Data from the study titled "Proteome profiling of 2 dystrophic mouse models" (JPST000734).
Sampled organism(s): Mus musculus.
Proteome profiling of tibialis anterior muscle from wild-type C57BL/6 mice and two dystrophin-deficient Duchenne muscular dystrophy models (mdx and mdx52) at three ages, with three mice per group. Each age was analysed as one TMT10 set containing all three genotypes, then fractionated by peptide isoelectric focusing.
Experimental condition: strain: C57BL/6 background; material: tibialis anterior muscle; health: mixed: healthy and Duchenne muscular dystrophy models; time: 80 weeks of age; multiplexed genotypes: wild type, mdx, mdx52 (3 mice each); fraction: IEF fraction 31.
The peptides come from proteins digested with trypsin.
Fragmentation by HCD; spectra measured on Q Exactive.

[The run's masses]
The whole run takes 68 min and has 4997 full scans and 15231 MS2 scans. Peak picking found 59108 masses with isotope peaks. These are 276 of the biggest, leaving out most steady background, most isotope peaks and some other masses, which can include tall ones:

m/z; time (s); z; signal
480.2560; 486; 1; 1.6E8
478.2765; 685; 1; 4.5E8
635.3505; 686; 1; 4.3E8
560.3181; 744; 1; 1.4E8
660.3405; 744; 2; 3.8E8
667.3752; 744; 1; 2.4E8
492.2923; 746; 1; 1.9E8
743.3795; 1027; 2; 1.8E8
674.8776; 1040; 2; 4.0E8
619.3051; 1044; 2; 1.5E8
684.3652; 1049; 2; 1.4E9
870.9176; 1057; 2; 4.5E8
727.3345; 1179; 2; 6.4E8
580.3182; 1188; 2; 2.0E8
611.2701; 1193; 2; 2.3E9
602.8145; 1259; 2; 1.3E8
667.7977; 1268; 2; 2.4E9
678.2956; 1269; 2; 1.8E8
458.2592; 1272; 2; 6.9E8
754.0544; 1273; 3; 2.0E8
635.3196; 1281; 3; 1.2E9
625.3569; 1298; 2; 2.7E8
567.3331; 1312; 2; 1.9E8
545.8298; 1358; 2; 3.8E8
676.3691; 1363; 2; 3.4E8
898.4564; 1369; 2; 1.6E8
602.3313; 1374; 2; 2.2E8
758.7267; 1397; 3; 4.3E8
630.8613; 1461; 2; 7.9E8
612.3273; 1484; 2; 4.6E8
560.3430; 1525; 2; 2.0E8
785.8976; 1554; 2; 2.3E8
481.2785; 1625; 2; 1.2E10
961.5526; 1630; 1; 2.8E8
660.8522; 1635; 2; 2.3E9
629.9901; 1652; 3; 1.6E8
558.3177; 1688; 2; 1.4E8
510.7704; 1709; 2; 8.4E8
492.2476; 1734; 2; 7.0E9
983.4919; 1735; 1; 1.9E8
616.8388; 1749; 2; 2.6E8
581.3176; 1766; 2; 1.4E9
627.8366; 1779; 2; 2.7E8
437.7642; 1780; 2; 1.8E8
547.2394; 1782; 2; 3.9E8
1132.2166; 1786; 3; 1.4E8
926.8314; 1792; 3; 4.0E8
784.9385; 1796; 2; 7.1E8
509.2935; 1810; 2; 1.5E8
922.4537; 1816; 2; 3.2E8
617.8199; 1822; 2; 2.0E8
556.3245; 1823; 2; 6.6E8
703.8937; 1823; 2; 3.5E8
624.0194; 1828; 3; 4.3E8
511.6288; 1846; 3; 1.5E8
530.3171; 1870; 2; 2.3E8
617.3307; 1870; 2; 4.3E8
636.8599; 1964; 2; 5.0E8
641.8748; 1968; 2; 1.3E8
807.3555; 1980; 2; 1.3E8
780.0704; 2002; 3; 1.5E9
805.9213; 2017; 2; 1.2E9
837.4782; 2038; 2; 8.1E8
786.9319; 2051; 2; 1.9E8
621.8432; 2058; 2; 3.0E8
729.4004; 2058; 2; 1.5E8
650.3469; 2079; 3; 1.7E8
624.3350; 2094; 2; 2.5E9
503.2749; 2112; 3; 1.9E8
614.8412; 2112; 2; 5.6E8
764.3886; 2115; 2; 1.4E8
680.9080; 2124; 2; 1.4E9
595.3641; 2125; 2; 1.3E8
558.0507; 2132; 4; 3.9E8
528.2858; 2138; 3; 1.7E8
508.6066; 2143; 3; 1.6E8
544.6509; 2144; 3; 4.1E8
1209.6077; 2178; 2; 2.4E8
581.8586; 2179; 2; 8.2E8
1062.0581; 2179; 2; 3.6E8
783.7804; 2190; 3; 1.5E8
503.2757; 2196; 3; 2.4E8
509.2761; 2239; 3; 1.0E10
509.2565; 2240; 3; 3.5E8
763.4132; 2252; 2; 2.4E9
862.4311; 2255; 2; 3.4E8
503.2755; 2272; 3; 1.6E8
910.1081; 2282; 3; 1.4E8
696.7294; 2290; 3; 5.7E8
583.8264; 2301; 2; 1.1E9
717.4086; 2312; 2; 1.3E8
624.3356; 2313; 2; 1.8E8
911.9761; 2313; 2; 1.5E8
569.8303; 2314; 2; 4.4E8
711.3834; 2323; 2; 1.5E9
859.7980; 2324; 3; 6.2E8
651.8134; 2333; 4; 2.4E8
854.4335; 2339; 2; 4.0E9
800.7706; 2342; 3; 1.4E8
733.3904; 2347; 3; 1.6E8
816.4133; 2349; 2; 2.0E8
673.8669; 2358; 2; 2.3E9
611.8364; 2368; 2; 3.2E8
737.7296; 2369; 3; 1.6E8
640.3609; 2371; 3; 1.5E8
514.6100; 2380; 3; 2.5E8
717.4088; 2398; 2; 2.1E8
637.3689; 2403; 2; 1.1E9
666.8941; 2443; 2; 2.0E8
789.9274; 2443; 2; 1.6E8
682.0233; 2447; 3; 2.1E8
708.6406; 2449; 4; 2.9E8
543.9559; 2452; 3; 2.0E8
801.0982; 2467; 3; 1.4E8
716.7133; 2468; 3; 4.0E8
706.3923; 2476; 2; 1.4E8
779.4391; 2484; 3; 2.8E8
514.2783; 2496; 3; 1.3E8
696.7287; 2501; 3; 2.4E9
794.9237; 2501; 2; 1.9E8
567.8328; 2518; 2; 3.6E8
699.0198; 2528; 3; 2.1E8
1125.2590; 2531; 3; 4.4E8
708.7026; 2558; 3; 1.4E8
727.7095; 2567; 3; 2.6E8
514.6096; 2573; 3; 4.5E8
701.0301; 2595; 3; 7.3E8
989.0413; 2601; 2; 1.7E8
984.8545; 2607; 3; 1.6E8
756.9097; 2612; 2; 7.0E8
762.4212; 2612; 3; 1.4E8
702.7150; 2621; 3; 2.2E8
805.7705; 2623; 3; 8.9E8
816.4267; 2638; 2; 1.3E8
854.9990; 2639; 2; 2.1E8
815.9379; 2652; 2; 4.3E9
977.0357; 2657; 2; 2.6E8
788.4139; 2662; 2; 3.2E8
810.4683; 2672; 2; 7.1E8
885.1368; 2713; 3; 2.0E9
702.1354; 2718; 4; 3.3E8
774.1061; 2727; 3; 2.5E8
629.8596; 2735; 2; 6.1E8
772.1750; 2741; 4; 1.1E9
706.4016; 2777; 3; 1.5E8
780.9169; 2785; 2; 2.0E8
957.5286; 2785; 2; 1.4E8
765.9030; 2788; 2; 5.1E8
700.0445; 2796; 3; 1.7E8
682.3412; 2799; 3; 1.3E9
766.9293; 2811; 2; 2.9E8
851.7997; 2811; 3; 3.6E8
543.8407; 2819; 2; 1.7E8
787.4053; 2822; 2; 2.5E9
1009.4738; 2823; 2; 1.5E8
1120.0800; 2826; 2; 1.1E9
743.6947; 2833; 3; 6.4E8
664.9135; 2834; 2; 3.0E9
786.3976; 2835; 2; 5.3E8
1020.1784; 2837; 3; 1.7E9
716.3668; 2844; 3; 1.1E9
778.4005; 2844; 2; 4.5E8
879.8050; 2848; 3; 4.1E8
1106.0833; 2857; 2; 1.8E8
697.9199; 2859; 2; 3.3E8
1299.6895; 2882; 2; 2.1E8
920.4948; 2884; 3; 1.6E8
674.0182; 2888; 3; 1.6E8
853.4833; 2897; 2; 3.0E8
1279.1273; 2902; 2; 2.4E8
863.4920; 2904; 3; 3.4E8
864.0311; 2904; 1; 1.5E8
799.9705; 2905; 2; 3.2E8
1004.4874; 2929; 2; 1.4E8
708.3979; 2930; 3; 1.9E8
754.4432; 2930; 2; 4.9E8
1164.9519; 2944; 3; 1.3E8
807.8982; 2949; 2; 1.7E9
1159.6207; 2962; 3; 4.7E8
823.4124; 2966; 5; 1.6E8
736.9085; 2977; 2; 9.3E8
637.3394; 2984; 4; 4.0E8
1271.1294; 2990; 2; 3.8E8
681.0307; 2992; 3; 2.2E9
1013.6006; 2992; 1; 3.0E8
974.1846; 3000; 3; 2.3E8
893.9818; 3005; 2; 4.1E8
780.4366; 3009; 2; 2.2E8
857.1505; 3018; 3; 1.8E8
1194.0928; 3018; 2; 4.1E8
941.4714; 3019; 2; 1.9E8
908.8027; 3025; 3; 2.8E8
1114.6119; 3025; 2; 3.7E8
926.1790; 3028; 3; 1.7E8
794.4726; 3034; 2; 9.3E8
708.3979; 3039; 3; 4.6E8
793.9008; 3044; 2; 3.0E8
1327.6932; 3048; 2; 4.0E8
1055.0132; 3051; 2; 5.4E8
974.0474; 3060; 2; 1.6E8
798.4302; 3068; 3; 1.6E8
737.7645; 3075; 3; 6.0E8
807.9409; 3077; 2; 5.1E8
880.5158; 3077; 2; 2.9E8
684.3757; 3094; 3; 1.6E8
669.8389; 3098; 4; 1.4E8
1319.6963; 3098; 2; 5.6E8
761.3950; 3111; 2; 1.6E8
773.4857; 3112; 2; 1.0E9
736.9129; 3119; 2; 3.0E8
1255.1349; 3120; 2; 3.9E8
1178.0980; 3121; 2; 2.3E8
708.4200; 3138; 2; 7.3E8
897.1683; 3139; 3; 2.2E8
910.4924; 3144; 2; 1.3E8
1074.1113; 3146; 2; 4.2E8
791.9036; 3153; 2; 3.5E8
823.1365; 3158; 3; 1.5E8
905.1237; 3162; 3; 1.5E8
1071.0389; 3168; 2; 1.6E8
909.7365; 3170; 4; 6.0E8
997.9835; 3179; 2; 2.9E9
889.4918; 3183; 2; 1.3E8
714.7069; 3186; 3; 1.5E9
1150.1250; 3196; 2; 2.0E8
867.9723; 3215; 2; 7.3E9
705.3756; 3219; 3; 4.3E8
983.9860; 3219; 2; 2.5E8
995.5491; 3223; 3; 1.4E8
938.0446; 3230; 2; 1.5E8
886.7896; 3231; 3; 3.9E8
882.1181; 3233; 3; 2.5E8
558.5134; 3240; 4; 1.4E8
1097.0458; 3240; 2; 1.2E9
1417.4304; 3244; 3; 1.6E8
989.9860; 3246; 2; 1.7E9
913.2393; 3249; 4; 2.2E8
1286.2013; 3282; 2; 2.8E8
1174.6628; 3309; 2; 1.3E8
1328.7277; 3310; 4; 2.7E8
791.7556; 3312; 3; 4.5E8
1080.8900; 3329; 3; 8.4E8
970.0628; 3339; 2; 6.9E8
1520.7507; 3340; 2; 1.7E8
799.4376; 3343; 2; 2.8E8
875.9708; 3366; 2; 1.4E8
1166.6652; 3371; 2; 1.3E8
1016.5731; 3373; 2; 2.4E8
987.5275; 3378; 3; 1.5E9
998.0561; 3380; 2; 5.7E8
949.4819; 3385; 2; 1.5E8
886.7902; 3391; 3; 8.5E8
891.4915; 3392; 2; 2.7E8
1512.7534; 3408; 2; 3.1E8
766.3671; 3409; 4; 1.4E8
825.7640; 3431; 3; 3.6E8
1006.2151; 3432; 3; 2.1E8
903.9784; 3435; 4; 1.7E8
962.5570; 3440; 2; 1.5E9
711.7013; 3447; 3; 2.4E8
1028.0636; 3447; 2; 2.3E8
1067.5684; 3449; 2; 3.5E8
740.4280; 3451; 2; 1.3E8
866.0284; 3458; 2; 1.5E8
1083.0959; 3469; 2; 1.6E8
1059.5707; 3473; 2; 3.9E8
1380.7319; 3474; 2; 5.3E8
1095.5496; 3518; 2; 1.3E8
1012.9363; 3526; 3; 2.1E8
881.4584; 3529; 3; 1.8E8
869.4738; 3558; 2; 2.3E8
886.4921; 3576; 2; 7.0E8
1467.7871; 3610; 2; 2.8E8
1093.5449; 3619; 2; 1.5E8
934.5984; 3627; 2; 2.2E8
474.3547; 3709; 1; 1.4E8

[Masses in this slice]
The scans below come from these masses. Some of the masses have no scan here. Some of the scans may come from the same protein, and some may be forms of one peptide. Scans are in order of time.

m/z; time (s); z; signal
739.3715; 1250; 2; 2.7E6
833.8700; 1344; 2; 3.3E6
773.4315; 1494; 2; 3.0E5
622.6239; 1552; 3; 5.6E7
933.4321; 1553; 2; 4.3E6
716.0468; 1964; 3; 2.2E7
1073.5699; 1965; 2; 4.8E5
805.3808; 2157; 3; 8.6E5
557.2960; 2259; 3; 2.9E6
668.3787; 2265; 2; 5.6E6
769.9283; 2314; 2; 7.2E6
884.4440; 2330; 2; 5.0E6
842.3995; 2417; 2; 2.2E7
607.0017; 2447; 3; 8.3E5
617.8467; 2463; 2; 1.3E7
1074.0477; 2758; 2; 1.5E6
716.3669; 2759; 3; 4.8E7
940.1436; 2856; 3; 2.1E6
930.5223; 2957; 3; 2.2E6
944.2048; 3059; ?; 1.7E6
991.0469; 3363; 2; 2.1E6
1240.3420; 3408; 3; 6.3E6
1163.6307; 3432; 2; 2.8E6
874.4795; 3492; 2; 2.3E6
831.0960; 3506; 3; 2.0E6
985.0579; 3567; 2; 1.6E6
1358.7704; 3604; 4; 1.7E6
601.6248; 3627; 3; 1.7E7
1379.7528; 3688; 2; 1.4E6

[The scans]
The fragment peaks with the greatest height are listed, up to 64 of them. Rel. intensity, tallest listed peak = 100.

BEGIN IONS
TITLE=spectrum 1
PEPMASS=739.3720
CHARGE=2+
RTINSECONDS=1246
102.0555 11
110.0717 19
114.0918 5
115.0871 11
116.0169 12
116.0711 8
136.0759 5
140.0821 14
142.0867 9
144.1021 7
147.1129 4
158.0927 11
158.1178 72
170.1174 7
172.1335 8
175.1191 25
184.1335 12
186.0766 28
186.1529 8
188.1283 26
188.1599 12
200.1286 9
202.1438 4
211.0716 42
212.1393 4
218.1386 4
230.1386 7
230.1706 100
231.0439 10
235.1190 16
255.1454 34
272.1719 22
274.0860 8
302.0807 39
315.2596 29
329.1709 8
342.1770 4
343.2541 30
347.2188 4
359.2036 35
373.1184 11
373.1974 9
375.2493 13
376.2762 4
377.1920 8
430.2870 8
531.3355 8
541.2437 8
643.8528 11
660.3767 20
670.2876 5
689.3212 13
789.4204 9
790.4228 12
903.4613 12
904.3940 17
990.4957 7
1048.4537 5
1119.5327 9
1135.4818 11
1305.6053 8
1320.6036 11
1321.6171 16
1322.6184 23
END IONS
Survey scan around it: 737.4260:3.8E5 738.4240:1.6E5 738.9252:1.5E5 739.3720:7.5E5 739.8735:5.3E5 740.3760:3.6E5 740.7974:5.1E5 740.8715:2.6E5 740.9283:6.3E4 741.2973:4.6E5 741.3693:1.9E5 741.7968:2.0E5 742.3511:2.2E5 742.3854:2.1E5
Top candidate: (tmt)-LSTEENSESPR [99%]
Source protein: ADP-ribosylhydrolase like 1 (Adprhl1, A0A0N4SVK8)
Fragment assignments: y1 175.1191, y2 272.1719, y3 359.2036, y6 689.3212, y9 1048.4537, y10 1135.4818, b1 343.2541, b2 430.2870, b3 531.3355, b4 660.3767, b5 789.4204, b6 903.4613, b7 990.4957, b8 1119.5327, y1-NH3 158.0927, y2-NH3 255.1454, y3-NH3 342.1770, a1 315.2596, immonium E 102.0555, tag ion 230.1706

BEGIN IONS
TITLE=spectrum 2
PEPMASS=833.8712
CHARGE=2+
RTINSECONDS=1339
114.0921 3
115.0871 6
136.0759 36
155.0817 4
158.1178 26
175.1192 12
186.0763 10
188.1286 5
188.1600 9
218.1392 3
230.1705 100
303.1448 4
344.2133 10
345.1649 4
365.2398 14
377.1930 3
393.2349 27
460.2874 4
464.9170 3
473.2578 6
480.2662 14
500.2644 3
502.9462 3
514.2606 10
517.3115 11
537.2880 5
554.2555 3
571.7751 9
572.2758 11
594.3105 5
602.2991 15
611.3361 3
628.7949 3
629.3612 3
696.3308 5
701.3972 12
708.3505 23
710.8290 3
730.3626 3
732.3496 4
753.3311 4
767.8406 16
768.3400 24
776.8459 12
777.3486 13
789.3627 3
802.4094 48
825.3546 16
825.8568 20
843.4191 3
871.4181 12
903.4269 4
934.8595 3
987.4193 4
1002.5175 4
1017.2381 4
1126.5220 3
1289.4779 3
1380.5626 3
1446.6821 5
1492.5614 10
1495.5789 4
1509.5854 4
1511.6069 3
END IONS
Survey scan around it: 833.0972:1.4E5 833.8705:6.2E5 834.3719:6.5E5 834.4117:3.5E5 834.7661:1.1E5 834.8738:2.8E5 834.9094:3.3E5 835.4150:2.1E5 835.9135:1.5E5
Top candidate: (tmt)-YSGGNYRDNYDN [90%]
Source protein: RNA-binding protein 3 (Rbm3, O89086)
Fragment assignments: b1 393.2349, b2 480.2662, b3 537.2880, b4 594.3105, b5 708.3505, b6 871.4181, b7 2+ 514.2606, b8 2+ 571.7751, b9 2+ 628.7949, b11 2+ 767.8406, a1 365.2398, a6 843.4191, precursor-NH3 2+ 825.3546, immonium Y 136.0759, tag ion 230.1705, b8 2+ 13C 572.2758, b11 2+ 13C 768.3400, precursor-NH3 2+ 13C 825.8568

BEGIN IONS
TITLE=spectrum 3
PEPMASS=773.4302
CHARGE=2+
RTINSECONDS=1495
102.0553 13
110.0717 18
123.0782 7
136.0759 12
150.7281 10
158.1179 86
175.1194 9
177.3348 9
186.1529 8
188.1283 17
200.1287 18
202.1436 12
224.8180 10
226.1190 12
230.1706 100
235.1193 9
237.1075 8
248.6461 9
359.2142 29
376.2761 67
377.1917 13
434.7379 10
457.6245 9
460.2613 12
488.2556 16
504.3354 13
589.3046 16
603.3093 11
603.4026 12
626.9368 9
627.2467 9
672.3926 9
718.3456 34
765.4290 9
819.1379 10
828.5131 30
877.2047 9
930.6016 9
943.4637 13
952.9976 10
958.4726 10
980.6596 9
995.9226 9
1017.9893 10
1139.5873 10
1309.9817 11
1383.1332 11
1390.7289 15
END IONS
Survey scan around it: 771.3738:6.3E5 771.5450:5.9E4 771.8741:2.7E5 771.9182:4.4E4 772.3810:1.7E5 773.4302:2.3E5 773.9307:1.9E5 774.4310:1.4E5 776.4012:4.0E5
Top candidate: (tmt)-EETEPQVQK(tmt) [99%]
Source protein: tRNA (guanine(6)-N(2))-methyltransferase THUMP3 (Thumpd3, P97770)
Fragment assignments: y1 376.2761, y2 504.3354, y3 603.4026, y5 828.5131, b1 359.2142, b2 488.2556, b3 589.3046, b4 718.3456, b6 943.4637, a2 460.2613, immonium E 102.0553, tag ion 230.1706

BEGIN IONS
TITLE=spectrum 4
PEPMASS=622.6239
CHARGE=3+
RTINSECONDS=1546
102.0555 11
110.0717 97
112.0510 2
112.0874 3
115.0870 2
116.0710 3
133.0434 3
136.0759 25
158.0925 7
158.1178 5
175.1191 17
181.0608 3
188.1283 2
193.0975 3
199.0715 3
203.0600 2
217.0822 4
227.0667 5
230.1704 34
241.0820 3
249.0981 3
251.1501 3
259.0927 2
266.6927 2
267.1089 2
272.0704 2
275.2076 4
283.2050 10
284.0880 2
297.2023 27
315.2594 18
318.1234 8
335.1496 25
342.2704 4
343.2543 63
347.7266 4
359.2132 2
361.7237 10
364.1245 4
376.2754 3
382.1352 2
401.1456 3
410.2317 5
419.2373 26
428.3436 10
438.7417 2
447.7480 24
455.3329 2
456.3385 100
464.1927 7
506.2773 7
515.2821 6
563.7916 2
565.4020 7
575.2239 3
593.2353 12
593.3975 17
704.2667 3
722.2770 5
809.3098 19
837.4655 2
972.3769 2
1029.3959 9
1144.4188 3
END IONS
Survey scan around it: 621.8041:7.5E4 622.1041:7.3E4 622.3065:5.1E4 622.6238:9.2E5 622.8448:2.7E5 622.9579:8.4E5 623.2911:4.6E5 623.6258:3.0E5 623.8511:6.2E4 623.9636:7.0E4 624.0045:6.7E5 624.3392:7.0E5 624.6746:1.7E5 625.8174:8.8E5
Top candidate: (tmt)-IIHEDGYSEEEC(cam)R [99%]
Source protein: Guanine nucleotide-binding protein G(i) subunit alpha-2 (Gnai2, P08752)
Fragment assignments: y1 175.1191, y2 335.1496, y3 464.1927, y4 593.2353, y5 722.2770, y6 809.3098, y7 972.3769, y8 1029.3959, y9 1144.4188, b1 343.2543, b2 456.3385, b3 593.3975, b3 2+ 297.2023, b4 2+ 361.7237, b5 837.4655, b5 2+ 419.2373, b6 2+ 447.7480, y1-NH3 158.0925, y2-NH3 318.1234, y4-H2O 575.2239, y5-H2O 704.2667, b5-H2O 2+ 410.2317, b6-H2O 2+ 438.7417, b8-H2O 2+ 563.7916, a1 315.2594, a2 428.3436, a3 565.4020, int. SE-H2O 199.0715, int. SE 217.0822, int. EE-H2O 241.0820, int. HE-H2O 249.0981, int. IH 251.1501, int. EE 259.0927, int. HE 267.1089, int. HED-H2O 364.1245, int. HED 382.1352, immonium E 102.0555, immonium H 110.0717, immonium R-NH3 112.0874, immonium C(cam) 133.0434, immonium Y 136.0759, tag ion 230.1704

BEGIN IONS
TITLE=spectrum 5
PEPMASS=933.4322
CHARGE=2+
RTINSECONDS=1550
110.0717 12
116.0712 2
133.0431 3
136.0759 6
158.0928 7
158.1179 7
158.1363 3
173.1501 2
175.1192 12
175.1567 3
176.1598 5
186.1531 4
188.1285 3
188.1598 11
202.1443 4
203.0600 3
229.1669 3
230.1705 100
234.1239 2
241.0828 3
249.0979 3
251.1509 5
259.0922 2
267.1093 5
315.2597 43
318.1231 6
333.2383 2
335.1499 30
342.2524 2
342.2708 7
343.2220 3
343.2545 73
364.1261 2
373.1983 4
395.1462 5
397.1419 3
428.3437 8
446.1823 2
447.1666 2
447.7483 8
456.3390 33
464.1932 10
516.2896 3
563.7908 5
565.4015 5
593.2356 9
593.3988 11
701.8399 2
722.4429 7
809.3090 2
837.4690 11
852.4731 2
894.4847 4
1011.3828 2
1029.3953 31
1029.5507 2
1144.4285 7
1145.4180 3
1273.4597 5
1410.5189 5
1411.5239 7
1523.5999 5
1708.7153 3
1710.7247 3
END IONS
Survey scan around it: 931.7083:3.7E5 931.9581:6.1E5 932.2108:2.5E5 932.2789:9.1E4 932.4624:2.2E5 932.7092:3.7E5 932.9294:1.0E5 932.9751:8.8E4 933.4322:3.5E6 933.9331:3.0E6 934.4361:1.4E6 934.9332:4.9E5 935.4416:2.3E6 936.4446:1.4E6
The same neutral mass as scan 4, in a different charge state and at about the same time. Shared peaks include that scan's b6 2+, y1, y2, y3, y4, y6, y8 and y9.
Top candidate: (tmt)-IIHEDGYSEEEC(cam)R [99%]
Source protein: Guanine nucleotide-binding protein G(i) subunit alpha-2 (Gnai2, P08752)
Fragment assignments: y1 175.1192, y2 335.1499, y3 464.1932, y4 593.2356, y6 809.3090, y8 1029.3953, y9 1144.4285, y10 1273.4597, y11 1410.5189, y12 1523.5999, b1 343.2545, b2 456.3390, b3 593.3988, b4 722.4429, b5 837.4690, b6 894.4847, b6 2+ 447.7483, b10 2+ 701.8399, y1-NH3 158.0928, y2-NH3 318.1231, y3-H2O 446.1823, y3-NH3 447.1666, y8-H2O 1011.3828, b8-H2O 2+ 563.7908, a1 315.2597, a2 428.3437, a3 565.4015, int. EE-H2O 241.0828, int. HE-H2O 249.0979, int. IH 251.1509, int. EE 259.0922, int. HE 267.1093, immonium H 110.0717, immonium C(cam) 133.0431, immonium Y 136.0759, tag ion 230.1705, y11 13C 1411.5239

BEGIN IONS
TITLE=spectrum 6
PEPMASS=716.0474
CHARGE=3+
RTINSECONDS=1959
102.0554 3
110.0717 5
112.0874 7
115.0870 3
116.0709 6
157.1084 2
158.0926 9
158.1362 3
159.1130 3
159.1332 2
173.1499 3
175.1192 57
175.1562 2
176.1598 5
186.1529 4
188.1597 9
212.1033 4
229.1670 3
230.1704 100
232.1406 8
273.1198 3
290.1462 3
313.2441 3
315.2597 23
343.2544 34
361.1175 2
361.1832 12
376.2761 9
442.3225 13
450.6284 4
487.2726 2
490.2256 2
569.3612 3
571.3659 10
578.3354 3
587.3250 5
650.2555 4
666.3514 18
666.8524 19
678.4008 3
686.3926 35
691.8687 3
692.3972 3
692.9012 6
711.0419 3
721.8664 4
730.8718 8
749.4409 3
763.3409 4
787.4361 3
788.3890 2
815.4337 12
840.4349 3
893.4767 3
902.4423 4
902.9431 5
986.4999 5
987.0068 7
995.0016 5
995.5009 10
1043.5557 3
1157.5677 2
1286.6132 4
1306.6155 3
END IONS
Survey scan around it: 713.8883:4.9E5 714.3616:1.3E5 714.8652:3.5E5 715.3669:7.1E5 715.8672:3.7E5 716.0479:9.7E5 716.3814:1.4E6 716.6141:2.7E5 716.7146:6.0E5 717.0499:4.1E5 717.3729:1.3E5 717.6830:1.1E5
Top candidate: (tmt)-IVEDEPNK(tmt)IC(cam)EADR [99%]
Source protein: Exportin-2 (Cse1l, Q9ERK4)
Fragment assignments: y1 175.1192, y2 290.1462, y3 361.1832, y4 490.2256, y5 650.2555, y6 763.3409, y9 2+ 666.3514, y10 2+ 730.8718, y11 2+ 788.3890, y13 2+ 902.4423, b1 343.2544, b2 442.3225, b3 571.3659, b4 686.3926, b5 815.4337, b8 2+ 692.3972, b11 2+ 893.4767, b13 2+ 986.4999, y1-H2O 157.1084, y1-NH3 158.0926, y2-NH3 273.1198, y10-H2O 2+ 721.8664, a1 315.2597, a5 787.4361, int. PN 212.1033, int. C(cam)EA 361.1175, int. PNK(tmt) 569.3612, immonium E 102.0554, immonium R-NH3 112.0874, tag ion 230.1704, y9 2+ 13C 666.8524, b8 2+ 13C 692.9012, y13 2+ 13C 902.9431, b13 2+ 13C 987.0068

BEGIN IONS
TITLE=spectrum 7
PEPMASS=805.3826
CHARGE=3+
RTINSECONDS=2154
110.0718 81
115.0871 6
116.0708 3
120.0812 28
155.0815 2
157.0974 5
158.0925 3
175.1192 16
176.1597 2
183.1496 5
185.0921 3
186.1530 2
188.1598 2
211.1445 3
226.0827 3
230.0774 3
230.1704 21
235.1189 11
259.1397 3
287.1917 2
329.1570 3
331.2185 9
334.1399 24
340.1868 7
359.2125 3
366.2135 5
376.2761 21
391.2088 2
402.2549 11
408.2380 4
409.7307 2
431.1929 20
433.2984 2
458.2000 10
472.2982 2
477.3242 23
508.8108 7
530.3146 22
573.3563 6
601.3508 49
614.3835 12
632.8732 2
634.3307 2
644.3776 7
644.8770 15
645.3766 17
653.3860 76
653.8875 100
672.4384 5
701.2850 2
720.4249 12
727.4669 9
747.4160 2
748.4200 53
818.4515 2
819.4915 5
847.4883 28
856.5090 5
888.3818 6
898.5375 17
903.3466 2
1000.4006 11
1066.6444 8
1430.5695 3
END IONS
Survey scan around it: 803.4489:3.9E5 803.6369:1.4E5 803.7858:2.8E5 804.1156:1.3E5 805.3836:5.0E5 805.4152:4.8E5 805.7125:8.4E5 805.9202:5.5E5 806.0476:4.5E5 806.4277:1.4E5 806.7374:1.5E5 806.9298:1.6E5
Top candidate: (tmt)-TAQAFVHPSDQDEGRDPPW(diox) [90%]
Source protein: tRNA (guanine(6)-N(2))-methyltransferase THUMP3 (Thumpd3, P97770)
Fragment assignments: y2 334.1399, y3 431.1929, y7 888.3818, b1 331.2185, b2 402.2549, b3 530.3146, b4 601.3508, b5 748.4200, b6 847.4883, a4 573.3563, a5 720.4249, a6 819.4915, int. GRD 329.1570, int. DEGR 458.2000, immonium H 110.0718, immonium F 120.0812, tag ion 230.1704

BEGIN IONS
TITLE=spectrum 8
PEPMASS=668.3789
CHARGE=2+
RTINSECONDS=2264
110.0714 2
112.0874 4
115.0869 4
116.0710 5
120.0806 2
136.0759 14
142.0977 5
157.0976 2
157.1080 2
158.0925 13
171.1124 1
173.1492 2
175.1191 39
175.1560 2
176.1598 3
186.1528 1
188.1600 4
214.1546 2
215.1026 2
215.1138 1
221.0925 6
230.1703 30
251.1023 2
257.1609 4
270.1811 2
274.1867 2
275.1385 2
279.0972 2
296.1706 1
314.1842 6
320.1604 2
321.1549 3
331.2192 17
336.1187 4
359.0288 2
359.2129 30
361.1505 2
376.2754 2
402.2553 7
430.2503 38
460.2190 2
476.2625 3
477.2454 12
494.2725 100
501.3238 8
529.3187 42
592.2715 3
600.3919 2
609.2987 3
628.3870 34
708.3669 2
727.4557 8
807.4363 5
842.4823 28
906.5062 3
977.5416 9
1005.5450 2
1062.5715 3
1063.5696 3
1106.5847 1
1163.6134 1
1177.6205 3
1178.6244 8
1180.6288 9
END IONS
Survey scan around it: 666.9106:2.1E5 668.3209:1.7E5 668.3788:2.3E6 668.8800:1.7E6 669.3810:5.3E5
Top candidate: (tmt)-EAVVVDYGVR [99%]
Source protein: Alpha-mannosidase 2x (Man2a2, Q8BRK9)
Fragment assignments: y1 175.1191, y2 274.1867, y4 494.2725, y5 609.2987, y6 708.3669, y7 807.4363, y8 906.5062, y9 977.5416, b1 359.2129, b2 430.2503, b3 529.3187, b4 628.3870, b5 727.4557, b6 842.4823, b7 1005.5450, b8 1062.5715, y1-H2O 157.1080, y1-NH3 158.0925, y2-NH3 257.1609, y3-NH3 314.1842, y4-H2O 476.2625, y4-NH3 477.2454, y5-NH3 592.2715, a1 331.2192, a2 402.2553, a3 501.3238, a4 600.3919, int. GV 157.0976, int. AV 171.1124, int. VD 215.1026, int. YG 221.0925, int. DY-CO 251.1023, int. AVV 270.1811, int. DY 279.0972, int. YGV 320.1604, int. DYG 336.1187, immonium R-NH3 112.0874, immonium Y 136.0759, tag ion 230.1703, b8 13C 1063.5696

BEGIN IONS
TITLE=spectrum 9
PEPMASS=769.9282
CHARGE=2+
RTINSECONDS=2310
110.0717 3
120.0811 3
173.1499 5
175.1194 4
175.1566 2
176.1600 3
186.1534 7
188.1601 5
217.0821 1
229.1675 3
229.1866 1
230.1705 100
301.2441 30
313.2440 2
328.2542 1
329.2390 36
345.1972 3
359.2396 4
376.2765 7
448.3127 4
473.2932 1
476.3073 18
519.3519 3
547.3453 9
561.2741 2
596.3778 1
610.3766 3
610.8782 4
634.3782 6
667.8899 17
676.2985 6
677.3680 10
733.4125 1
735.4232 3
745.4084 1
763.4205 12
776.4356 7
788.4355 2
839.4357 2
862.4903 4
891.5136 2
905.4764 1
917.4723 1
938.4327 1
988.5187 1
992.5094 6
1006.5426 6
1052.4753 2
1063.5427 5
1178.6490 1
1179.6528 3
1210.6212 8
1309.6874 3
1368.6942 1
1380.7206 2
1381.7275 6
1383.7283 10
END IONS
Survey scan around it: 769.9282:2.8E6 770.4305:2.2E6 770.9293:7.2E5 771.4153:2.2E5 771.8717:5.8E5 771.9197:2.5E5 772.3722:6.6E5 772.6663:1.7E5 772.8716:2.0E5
Top candidate: (tmt)-VFASEVK(tmt)DEG [99%]
Source protein: AMP deaminase 1 (Ampd1, Q3V1D3)
Fragment assignments: y4 677.3680, y5 776.4356, y6 905.4764, y7 992.5094, y8 1063.5427, y9 1210.6212, b1 329.2390, b2 476.3073, b3 547.3453, b4 634.3782, b5 763.4205, b6 862.4903, b7 2+ 610.3766, b8 2+ 667.8899, b5-H2O 745.4084, a1 301.2441, a2 448.3127, a3 519.3519, a5 735.4232, int. SE 217.0821, int. K(tmt)D 473.2932, immonium F 120.0811, tag ion 230.1705, b7 2+ 13C 610.8782

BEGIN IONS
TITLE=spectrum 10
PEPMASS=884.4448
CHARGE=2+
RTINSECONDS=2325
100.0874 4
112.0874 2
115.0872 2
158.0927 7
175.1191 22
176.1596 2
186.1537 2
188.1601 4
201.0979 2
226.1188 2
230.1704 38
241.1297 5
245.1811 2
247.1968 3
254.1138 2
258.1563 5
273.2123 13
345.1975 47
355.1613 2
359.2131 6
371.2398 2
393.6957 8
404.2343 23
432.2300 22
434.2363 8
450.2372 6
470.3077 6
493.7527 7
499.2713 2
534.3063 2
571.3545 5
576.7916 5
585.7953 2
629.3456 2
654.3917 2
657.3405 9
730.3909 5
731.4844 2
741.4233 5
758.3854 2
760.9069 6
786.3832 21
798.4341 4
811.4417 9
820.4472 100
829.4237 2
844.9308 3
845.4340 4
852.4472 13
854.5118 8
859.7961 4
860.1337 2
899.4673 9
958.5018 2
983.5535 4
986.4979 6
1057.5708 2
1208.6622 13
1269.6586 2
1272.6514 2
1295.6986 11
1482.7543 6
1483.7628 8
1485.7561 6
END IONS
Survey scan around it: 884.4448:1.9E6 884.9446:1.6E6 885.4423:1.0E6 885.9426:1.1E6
Top candidate: (tmt)-DSPQELSM(ox)TVIM(ox)R [99%]
Source protein: CMRF35-like molecule 9 (Cd300lg, Q1ERP8)
Fragment assignments: y1 175.1191, y4 534.3063, b1 345.1975, b2 432.2300, b4 657.3405, b5 786.3832, b6 899.4673, b7 986.4979, y1-NH3 158.0927, y2-CH4SO 258.1563, y3-CH4SO 371.2398, y4-CH4SO 470.3077, y5-CH4SO 571.3545, b10-CH4SO 1269.6586, a2 404.2343, a4 629.3456, a5 758.3854, a7 958.5018, precursor-CH4SO 2+ 852.4472, int. PQE 355.1613, immonium R-NH3 112.0874, tag ion 230.1704

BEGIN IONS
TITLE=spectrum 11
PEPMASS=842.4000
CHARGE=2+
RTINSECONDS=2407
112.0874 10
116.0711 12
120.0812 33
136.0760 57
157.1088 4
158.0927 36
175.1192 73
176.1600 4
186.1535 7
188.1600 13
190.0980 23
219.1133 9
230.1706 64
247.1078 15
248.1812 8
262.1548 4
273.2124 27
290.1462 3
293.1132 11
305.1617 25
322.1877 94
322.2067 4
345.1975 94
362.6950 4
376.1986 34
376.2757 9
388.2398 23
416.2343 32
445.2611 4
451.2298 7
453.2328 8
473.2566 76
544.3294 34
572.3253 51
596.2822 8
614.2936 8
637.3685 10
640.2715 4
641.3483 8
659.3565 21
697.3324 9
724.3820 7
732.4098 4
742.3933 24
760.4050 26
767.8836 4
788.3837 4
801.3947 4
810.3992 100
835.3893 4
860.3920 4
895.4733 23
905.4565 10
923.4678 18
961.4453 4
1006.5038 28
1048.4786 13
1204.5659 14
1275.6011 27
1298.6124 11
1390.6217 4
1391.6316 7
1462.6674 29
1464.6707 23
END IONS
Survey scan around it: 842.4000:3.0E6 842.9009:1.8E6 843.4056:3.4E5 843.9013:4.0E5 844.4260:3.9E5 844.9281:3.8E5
Top candidate: (tmt)-DAGVSTYM(ox)YEFR [99%]
Source protein: Carboxylesterase 1C (Ces1c, P23953)
Fragment assignments: y1 175.1192, y2 322.1877, y3 451.2298, y4 614.2936, b1 345.1975, b2 416.2343, b3 473.2566, b4 572.3253, b5 659.3565, b6 760.4050, b7 923.4678, y1-H2O 157.1088, y1-NH3 158.0927, y2-NH3 305.1617, y4-H2O 596.2822, y5-CH4SO 697.3324, y6-CH4SO 860.3920, y7-CH4SO 961.4453, y8-CH4SO 1048.4786, y10-CH4SO 1204.5659, y11-CH4SO 1275.6011, b5-H2O 641.3483, b6-H2O 742.3933, b7-H2O 905.4565, b8-CH4SO 1006.5038, b10-CH4SO 1298.6124, a2 388.2398, a3 445.2611, a4 544.3294, a6 732.4098, a7 895.4733, precursor-CH4SO 2+ 810.3992, int. YE 293.1132, immonium R-NH3 112.0874, immonium F 120.0812, immonium Y 136.0760, tag ion 230.1706

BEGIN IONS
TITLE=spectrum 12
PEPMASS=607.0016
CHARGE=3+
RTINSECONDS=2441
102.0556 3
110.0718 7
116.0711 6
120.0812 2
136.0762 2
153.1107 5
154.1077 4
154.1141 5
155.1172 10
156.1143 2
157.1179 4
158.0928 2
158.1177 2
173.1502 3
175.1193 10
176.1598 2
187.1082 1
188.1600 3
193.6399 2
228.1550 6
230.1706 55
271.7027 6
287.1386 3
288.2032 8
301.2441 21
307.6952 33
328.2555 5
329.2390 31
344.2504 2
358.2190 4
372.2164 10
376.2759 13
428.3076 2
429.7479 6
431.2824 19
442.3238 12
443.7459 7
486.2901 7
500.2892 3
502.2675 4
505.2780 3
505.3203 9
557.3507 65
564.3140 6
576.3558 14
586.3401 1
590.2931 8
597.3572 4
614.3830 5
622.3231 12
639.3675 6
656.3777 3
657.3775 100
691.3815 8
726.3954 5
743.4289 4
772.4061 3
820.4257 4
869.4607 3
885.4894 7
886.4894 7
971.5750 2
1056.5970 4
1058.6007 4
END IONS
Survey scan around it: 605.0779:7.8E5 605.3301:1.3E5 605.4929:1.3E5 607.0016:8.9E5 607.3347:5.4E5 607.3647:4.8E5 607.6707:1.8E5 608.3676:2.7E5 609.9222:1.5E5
Top candidate: (tmt)-RLDEE(me)LEDAEK(tmt) [90%]
Source protein: 26S proteasome non-ATPase regulatory subunit 6 (Psmd6, Q99JI4)
Fragment assignments: y1 376.2759, y2 505.3203, y3 576.3558, y4 691.3815, y5 820.4257, b1 2+ 193.6399, b3 614.3830, b3 2+ 307.6952, b4 743.4289, b4 2+ 372.2164, b5 886.4894, b5 2+ 443.7459, b6 2+ 500.2892, b8 2+ 622.3231, b3-NH3 597.3572, b4-NH3 726.3954, b5-NH3 869.4607, immonium E 102.0556, tag ion 230.1706

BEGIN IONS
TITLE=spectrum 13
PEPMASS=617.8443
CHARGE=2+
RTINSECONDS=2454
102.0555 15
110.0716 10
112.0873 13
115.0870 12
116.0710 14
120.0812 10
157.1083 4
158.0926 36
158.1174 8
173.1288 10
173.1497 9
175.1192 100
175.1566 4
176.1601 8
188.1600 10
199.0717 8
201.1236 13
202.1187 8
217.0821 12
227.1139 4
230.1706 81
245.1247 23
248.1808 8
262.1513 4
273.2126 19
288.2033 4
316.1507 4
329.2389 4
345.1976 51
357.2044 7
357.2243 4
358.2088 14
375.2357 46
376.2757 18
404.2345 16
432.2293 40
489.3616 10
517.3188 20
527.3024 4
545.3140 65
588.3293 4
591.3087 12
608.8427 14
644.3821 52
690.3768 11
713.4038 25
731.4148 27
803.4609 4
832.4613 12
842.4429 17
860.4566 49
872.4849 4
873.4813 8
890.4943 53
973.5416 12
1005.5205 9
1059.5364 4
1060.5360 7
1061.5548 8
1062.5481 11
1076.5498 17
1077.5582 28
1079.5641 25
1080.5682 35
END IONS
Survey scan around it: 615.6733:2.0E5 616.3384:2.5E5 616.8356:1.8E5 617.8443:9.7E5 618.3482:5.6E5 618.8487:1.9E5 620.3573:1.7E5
Top candidate: (tmt)-DSLVSQ(deam)LSR [99%]
Source protein: Myosin-1 (Myh1, Q5SX40)
Fragment assignments: y1 175.1192, y2 262.1513, y3 375.2357, y5 591.3087, y6 690.3768, y7 803.4609, y8 890.4943, b1 345.1976, b2 432.2293, b3 545.3140, b4 644.3821, b5 731.4148, b6 860.4566, b7 973.5416, y1-H2O 157.1083, y1-NH3 158.0926, y2-NH3 245.1247, y3-H2O 357.2243, y3-NH3 358.2088, y8-H2O 872.4849, b3-H2O 527.3024, b5-H2O 713.4038, b6-H2O 842.4429, a2 404.2345, a3 517.3188, a6 832.4613, precursor-H2O 2+ 608.8427, int. SL-CO 173.1288, int. SQ(deam)-H2O 199.0717, int. SL 201.1236, int. SQ(deam) 217.0821, int. VSQ(deam) 316.1507, immonium R-NH3 112.0873, tag ion 230.1706

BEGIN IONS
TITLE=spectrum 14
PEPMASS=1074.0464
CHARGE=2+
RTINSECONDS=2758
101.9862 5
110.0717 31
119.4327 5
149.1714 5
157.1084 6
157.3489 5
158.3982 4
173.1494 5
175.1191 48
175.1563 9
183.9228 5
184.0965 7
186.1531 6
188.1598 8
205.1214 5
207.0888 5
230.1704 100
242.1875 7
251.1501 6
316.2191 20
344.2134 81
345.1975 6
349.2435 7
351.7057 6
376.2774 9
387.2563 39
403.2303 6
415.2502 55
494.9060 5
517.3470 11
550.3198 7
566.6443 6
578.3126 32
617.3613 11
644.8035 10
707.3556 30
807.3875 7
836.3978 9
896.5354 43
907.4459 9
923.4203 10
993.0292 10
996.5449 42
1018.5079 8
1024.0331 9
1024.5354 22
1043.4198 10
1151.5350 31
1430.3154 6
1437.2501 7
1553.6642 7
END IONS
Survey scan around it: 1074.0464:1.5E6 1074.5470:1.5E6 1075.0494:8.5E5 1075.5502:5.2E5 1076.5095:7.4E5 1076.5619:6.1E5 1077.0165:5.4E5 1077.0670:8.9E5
Top candidate: (tmt)-NAYEESLDHLETLK(succ)R [90%]
Source protein: Myosin-1 (Myh1, Q5SX40)
Fragment assignments: y1 175.1191, y2 403.2303, y4 617.3613, y7 996.5449, b1 344.2134, b2 415.2502, b3 578.3126, b4 707.3556, b5 836.3978, b8 1151.5350, b9 2+ 644.8035, y1-H2O 157.1084, b7-H2O 1018.5079, b12-H2O 2+ 807.3875, a1 316.2191, a2 387.2563, a3 550.3198, int. HL 251.1501, immonium H 110.0717, tag ion 230.1704

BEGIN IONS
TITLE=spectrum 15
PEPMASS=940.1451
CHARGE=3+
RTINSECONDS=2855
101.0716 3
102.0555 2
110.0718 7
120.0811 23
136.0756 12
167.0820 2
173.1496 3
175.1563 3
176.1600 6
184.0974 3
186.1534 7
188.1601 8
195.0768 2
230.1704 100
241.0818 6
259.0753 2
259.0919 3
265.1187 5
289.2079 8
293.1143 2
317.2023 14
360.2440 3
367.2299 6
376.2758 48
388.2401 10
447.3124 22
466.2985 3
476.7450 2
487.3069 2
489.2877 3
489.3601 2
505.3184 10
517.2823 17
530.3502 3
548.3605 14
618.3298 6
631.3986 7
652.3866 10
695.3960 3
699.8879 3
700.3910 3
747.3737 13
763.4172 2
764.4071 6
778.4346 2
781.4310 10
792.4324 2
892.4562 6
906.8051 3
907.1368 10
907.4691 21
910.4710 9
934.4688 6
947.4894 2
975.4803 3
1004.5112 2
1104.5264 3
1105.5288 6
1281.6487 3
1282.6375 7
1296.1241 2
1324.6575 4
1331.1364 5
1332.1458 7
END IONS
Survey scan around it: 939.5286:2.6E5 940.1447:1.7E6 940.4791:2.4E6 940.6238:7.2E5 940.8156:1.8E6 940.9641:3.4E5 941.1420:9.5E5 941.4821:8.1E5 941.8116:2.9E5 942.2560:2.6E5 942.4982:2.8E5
Top candidate: (tmt)-SAETEK(succ)EMANMK(tmt)EEFEK(tmt) [90%]
Source protein: Myosin-1 (Myh1, Q5SX40)
Fragment assignments: y1 376.2758, y2 505.3184, y3 652.3866, y4 781.4310, y5 910.4710, y7 2+ 699.8879, y9 2+ 792.4324, b1 317.2023, b2 388.2401, b3 517.2823, b4 618.3298, b5 747.3737, b6 975.4803, b7 1104.5264, y2-H2O 487.3069, y4-H2O 763.4172, y4-NH3 764.4071, y5-H2O 892.4562, a1 289.2079, a2 360.2440, a3 489.2877, a6 947.4894, precursor-NH3 3+ 934.4688, int. EE-H2O 241.0818, int. EE 259.0919, immonium E 102.0555, immonium F 120.0811, tag ion 230.1704, y7 2+ 13C 700.3910

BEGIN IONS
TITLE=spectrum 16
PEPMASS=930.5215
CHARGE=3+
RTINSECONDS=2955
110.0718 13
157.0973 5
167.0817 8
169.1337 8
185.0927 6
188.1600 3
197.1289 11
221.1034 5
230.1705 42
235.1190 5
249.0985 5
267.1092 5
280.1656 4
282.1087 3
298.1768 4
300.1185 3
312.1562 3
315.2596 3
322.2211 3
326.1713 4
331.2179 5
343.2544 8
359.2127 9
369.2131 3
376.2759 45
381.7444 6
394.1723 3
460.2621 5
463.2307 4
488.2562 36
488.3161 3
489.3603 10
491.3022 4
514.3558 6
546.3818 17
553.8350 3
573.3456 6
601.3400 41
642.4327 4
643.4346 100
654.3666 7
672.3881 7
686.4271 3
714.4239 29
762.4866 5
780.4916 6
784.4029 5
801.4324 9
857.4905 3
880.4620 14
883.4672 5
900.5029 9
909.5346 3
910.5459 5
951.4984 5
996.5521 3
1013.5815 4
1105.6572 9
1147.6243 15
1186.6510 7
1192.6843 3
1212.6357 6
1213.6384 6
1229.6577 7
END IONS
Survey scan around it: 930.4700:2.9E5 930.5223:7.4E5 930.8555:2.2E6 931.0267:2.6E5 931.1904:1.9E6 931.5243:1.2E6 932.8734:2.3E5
Top candidate: (tmt)-LGR(cit)DEVLTDPSLASPVEHPGLK(tmt) [60%]
Source protein: Cardiomyopathy-associated protein 5 (Cmya5, Q70KF4), if the peptide is right
Fragment assignments: y1 376.2759, y2 489.3603, y3 546.3818, y4 643.4346, y4 2+ 322.2211, y5 780.4916, y6 909.5346, y8 1105.6572, y9 1192.6843, b1 343.2544, b4 672.3881, b5 801.4324, b6 900.5029, b7 1013.5815, b9 1229.6577, b5-NH3 784.4029, b6-NH3 883.4672, b7-NH3 996.5521, b9-NH3 1212.6357, a1 315.2596, int. PS-CO 157.0973, int. PS-H2O 167.0817, int. PV-CO 169.1337, int. PS 185.0927, int. PV 197.1289, int. HP 235.1190, int. EH-H2O 249.0985, int. EH 267.1092, int. PSL-H2O 280.1656, int. DPS-H2O 282.1087, int. PSL 298.1768, int. DPS 300.1185, int. PVE 326.1713, int. PSLA 369.2131, int. PVEH 463.2307, immonium H 110.0718, tag ion 230.1705, b9-NH3 13C 1213.6384

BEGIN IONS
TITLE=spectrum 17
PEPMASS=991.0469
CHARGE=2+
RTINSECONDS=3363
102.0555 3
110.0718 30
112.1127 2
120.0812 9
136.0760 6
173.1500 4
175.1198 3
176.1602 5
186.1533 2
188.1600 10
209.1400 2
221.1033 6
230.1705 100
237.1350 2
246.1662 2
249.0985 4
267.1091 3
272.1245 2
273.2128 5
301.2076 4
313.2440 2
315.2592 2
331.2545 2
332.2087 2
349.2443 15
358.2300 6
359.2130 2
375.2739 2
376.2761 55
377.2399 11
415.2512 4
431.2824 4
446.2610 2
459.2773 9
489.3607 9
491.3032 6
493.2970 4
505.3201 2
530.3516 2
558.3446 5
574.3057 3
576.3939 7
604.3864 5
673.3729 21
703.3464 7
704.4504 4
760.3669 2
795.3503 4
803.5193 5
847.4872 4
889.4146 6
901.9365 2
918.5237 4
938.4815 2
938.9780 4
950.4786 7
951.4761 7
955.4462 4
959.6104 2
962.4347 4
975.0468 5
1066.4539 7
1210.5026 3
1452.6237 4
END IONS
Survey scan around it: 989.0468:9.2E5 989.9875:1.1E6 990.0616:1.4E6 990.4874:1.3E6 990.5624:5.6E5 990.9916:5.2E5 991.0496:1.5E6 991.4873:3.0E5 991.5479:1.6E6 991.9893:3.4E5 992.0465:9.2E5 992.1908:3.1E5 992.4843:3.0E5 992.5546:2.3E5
Top candidate: (tmt)-AGTVDYNIAGWLDK(tmt) [99%]
Source protein: Myosin-1 (Myh1, Q5SX40)
Fragment assignments: y1 376.2761, y2 491.3032, y3 604.3864, y5 847.4872, y6 918.5237, b1 301.2076, b2 358.2300, b3 459.2773, b4 558.3446, b5 673.3729, b7 950.4786, a1 273.2128, a3 431.2824, a4 530.3516, immonium Y 136.0760, tag ion 230.1705, b7 13C 951.4761

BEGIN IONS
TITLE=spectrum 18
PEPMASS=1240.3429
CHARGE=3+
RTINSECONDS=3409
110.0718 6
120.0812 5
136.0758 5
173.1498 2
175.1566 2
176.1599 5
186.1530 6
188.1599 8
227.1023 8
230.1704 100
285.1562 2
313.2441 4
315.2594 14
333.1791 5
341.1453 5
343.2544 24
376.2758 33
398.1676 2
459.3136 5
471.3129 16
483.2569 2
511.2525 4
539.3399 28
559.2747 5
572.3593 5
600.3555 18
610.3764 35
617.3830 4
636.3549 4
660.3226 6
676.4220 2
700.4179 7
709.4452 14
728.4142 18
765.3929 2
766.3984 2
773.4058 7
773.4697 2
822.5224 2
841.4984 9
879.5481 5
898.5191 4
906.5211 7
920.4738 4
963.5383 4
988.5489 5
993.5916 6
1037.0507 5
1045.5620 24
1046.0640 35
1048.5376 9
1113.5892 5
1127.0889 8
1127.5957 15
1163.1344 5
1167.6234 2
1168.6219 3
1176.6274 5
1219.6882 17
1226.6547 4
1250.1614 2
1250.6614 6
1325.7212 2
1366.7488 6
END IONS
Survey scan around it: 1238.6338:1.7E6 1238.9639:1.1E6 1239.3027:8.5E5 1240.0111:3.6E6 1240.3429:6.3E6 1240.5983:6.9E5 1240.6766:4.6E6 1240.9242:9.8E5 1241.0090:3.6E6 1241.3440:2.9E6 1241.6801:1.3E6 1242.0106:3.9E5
Top candidate: (tmt)-LQEQLGNDVVEK(tmt)YDYVFPENGLVAYK(tmt) selected as M+1 [99%]
Source protein: Phosphomannomutase 2 (Pmm2, Q9Z2M7)
Fragment assignments: y1 376.2758, y2 539.3399, y3 610.3764, y4 709.4452, y5 822.5224, y6 879.5481, y7 993.5916, y9 1219.6882, y10 1366.7488, b1 343.2544, b2 471.3129, b3 600.3555, b4 728.4142, b5 841.4984, b6 898.5191, b8 1127.5957, b9 1226.6547, b10 1325.7212, b12 2+ 906.5211, b14 2+ 1045.5620, b15 2+ 1127.0889, b16 2+ 1176.6274, b17 2+ 1250.1614, b14-NH3 2+ 1037.0507, b16-H2O 2+ 1167.6234, a1 315.2594, a3 572.3593, a4 700.4179, int. PE 227.1023, int. LGN 285.1562, int. PEN 341.1453, int. PENG 398.1676, int. PENGL 511.2525, int. K(tmt)YD 636.3549, int. EK(tmt)YD 765.3929, immonium F 120.0812, immonium Y 136.0758, tag ion 230.1704, int. EK(tmt)YD 13C 766.3984, b14 2+ 13C 1046.0640, b17 2+ 13C 1250.6614

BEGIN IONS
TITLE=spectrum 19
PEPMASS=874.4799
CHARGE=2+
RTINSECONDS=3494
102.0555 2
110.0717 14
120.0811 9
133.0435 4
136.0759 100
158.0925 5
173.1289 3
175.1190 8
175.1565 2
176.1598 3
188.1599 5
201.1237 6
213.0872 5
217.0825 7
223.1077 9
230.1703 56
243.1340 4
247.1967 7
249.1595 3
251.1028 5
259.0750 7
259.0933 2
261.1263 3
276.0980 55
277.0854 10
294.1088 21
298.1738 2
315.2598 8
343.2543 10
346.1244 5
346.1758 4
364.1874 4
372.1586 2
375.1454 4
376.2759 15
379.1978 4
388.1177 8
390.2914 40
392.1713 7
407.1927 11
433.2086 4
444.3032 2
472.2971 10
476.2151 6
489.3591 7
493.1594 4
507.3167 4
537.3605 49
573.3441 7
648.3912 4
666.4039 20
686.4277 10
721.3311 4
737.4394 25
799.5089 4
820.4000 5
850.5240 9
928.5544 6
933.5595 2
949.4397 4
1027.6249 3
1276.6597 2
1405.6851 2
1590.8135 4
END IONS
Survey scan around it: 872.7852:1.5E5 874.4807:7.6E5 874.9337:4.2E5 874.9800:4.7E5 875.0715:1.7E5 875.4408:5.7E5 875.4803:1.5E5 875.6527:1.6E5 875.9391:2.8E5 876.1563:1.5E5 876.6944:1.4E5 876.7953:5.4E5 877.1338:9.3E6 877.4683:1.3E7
Top candidate: (tmt)-LETLIEVSIEC(cam)GR [90%]
Source protein: ADP-ribosylhydrolase like 1 (Adprhl1, A0A0N4SVK8)
Fragment assignments: y1 175.1190, y3 392.1713, y6 721.3311, y7 820.4000, y8 949.4397, y11 1276.6597, b1 343.2543, b2 472.2971, b3 573.3441, b4 686.4277, b5 799.5089, b6 928.5544, b7 1027.6249, y1-NH3 158.0925, y3-NH3 375.1454, a1 315.2598, a2 444.3032, immonium E 102.0555, immonium C(cam) 133.0435, tag ion 230.1703

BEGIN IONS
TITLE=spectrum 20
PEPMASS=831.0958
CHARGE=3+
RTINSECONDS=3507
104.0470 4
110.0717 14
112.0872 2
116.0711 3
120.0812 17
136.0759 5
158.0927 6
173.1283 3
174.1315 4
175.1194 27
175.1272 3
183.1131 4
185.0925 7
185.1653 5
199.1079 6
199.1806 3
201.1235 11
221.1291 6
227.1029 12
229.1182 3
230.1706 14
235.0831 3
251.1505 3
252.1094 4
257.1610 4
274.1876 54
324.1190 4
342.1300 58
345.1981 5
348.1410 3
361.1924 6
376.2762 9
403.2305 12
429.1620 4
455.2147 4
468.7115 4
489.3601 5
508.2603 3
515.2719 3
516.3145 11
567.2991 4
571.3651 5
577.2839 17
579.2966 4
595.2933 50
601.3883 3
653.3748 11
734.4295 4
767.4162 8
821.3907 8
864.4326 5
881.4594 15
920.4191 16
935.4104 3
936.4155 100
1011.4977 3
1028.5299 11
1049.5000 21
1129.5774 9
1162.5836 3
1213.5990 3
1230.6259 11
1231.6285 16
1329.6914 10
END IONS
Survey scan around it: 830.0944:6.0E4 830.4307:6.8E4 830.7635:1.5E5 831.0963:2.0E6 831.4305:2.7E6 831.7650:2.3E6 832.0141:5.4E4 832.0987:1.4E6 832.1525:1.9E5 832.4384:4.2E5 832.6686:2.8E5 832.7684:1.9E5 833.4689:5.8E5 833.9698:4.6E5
Top candidate: unassigned

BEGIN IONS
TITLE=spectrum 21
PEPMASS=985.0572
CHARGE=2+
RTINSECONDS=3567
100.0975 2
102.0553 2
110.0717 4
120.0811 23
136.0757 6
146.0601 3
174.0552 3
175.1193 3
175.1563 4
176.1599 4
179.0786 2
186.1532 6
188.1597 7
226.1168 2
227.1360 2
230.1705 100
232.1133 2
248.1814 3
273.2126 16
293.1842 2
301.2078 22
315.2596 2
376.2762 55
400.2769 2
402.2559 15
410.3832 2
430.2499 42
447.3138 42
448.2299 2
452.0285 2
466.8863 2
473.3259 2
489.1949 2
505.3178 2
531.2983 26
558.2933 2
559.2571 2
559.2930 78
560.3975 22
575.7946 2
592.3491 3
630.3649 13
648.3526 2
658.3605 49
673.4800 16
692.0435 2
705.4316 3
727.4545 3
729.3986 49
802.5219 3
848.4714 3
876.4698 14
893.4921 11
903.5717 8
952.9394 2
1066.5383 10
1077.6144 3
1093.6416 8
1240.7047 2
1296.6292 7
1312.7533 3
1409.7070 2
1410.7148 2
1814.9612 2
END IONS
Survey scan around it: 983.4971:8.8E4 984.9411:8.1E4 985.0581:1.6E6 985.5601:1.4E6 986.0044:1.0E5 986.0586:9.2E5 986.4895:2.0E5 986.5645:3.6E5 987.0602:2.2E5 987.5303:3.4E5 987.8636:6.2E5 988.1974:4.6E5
Top candidate: (tmt)-AEEVAFW(kyn)TELLAK(tmt) [90%]
Source protein: Carboxylesterase 1C (Ces1c, P23953)
Fragment assignments: y1 376.2762, y2 447.3138, y3 560.3975, y4 673.4800, y5 802.5219, y6 903.5717, y7 1093.6416, y8 1240.7047, b1 301.2078, b2 430.2499, b3 559.2930, b4 658.3605, b5 729.3986, b6 876.4698, b7 1066.5383, b9 1296.6292, b10 1409.7070, a1 273.2126, a2 402.2559, a3 531.2983, a4 630.3649, a6 848.4714, immonium E 102.0553, immonium F 120.0811, tag ion 230.1705, b10 13C 1410.7148

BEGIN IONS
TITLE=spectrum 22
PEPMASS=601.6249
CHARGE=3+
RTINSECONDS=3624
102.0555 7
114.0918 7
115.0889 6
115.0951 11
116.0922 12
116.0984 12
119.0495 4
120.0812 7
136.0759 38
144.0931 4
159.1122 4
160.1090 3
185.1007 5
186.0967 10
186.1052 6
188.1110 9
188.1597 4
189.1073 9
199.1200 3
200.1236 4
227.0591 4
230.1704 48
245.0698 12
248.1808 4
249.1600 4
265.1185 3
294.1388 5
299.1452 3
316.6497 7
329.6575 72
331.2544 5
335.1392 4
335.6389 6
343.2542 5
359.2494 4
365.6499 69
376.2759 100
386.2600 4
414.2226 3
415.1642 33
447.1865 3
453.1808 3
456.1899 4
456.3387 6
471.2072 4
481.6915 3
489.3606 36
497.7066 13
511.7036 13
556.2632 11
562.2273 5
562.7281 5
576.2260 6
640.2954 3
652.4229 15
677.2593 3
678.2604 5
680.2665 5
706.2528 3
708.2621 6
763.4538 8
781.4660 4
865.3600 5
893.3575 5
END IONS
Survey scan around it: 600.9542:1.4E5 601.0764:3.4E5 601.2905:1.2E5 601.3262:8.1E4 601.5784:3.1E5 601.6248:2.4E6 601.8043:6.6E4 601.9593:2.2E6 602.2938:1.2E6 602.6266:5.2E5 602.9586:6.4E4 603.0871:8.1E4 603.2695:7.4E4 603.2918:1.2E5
Top candidate: unknown

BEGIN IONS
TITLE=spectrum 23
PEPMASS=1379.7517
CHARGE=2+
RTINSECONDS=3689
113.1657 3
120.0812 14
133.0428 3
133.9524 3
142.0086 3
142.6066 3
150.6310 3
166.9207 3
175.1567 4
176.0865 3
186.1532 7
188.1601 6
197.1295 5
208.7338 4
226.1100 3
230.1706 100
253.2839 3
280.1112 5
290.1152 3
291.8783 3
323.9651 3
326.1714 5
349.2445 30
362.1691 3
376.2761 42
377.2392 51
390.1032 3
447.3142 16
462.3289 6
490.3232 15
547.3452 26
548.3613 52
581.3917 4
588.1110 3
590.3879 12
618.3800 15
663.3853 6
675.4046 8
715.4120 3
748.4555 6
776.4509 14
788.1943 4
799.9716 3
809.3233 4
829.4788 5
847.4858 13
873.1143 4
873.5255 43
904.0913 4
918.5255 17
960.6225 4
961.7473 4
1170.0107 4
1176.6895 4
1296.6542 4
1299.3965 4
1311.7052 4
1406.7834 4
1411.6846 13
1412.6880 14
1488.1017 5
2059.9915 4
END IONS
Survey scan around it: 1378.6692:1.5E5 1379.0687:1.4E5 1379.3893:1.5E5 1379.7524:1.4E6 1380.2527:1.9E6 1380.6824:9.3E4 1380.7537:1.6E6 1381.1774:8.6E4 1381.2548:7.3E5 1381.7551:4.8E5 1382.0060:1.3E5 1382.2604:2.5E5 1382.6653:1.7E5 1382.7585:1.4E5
Top candidate: (tmt)-FLGAGTAAC(cam)FADLLTFPLDTAK(tmt) [99%]
Source protein: Putative mitochondrial transporter UCP3 (Ucp3, P56501)
Fragment assignments: y1 376.2761, y2 447.3142, y3 548.3613, y4 663.3853, y6 873.5255, b1 377.2392, b2 490.3232, b3 547.3452, b4 618.3800, b5 675.4046, b6 776.4509, b7 847.4858, b8 918.5255, b11 1296.6542, b12 1411.6846, b7-H2O 829.4788, a1 349.2445, a2 462.3289, a4 590.3879, a6 748.4555, int. PLD 326.1714, immonium F 120.0812, immonium C(cam) 133.0428, tag ion 230.1706, b12 13C 1412.6880

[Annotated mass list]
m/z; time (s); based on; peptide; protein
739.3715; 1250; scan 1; (tmt)-LSTEENSESPR; Adprhl1
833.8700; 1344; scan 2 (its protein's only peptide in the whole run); (tmt)-YSGGNYRDNYDN; Rbm3 (rests on one peptide)
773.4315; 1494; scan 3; (tmt)-EETEPQVQK(tmt); Thumpd3
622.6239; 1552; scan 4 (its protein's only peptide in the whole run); (tmt)-IIHEDGYSEEEC(cam)R; Gnai2 (rests on one peptide)
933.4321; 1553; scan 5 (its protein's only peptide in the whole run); (tmt)-IIHEDGYSEEEC(cam)R; Gnai2 (rests on one peptide)
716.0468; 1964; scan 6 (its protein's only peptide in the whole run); (tmt)-IVEDEPNK(tmt)IC(cam)EADR; Cse1l (rests on one peptide)
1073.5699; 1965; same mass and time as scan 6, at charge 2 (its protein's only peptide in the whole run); (tmt)-IVEDEPNK(tmt)IC(cam)EADR; Cse1l (rests on one peptide)
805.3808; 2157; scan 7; (tmt)-TAQAFVHPSDQDEGRDPPW(diox); Thumpd3
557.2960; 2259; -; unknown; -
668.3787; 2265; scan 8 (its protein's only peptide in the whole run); (tmt)-EAVVVDYGVR; Man2a2 (rests on one peptide)
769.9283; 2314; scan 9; (tmt)-VFASEVK(tmt)DEG; Ampd1
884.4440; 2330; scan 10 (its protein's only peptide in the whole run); (tmt)-DSPQELSM(ox)TVIM(ox)R; Cd300lg (rests on one peptide)
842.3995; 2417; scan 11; (tmt)-DAGVSTYM(ox)YEFR; Ces1c
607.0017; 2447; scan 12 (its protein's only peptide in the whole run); (tmt)-RLDEE(me)LEDAEK(tmt); Psmd6 (rests on one peptide)
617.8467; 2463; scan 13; (tmt)-DSLVSQ(deam)LSR; Myh1
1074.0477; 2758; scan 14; (tmt)-NAYEESLDHLETLK(succ)R; Myh1
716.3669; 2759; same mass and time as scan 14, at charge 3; (tmt)-NAYEESLDHLETLK(succ)R; Myh1
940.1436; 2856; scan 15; (tmt)-SAETEK(succ)EMANMK(tmt)EEFEK(tmt); Myh1
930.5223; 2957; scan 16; (tmt)-LGR(cit)DEVLTDPSLASPVEHPGLK(tmt) (uncertain); Cmya5, if the peptide is right
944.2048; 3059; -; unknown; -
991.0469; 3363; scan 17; (tmt)-AGTVDYNIAGWLDK(tmt); Myh1
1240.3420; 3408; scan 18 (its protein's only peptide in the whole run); (tmt)-LQEQLGNDVVEK(tmt)YDYVFPENGLVAYK(tmt) selected as M+1; Pmm2 (rests on one peptide)
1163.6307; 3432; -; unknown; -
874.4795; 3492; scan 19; (tmt)-LETLIEVSIEC(cam)GR; Adprhl1
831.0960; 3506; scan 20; unknown; -
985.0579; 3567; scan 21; (tmt)-AEEVAFW(kyn)TELLAK(tmt); Ces1c
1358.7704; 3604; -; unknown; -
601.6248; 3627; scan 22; unknown; -
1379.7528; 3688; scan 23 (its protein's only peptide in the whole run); (tmt)-FLGAGTAAC(cam)FADLLTFPLDTAK(tmt); Ucp3 (rests on one peptide)

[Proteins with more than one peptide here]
- Scans 1 and 19: 2 peptides of ADP-ribosylhydrolase like 1 (Adprhl1, A0A0N4SVK8). These scans cover residues 148-160 and 348-358 of its 1697 residues.
- Scans 3 and 7: 2 peptides of tRNA (guanine(6)-N(2))-methyltransferase THUMP3 (Thumpd3, P97770). These scans cover residues 220-228 and 487-505 of its 505 residues.
- Scans 11 and 21: 2 peptides of Carboxylesterase 1C (Ces1c, P23953). These scans cover residues 426-437 and 528-540 of its 554 residues.
- Scans 13, 14, 15 and 17: 4 peptides of Myosin-1 (Myh1, Q5SX40). These scans cover residues 586-599, 849-865, 1302-1310 and 1493-1507 of its 1942 residues.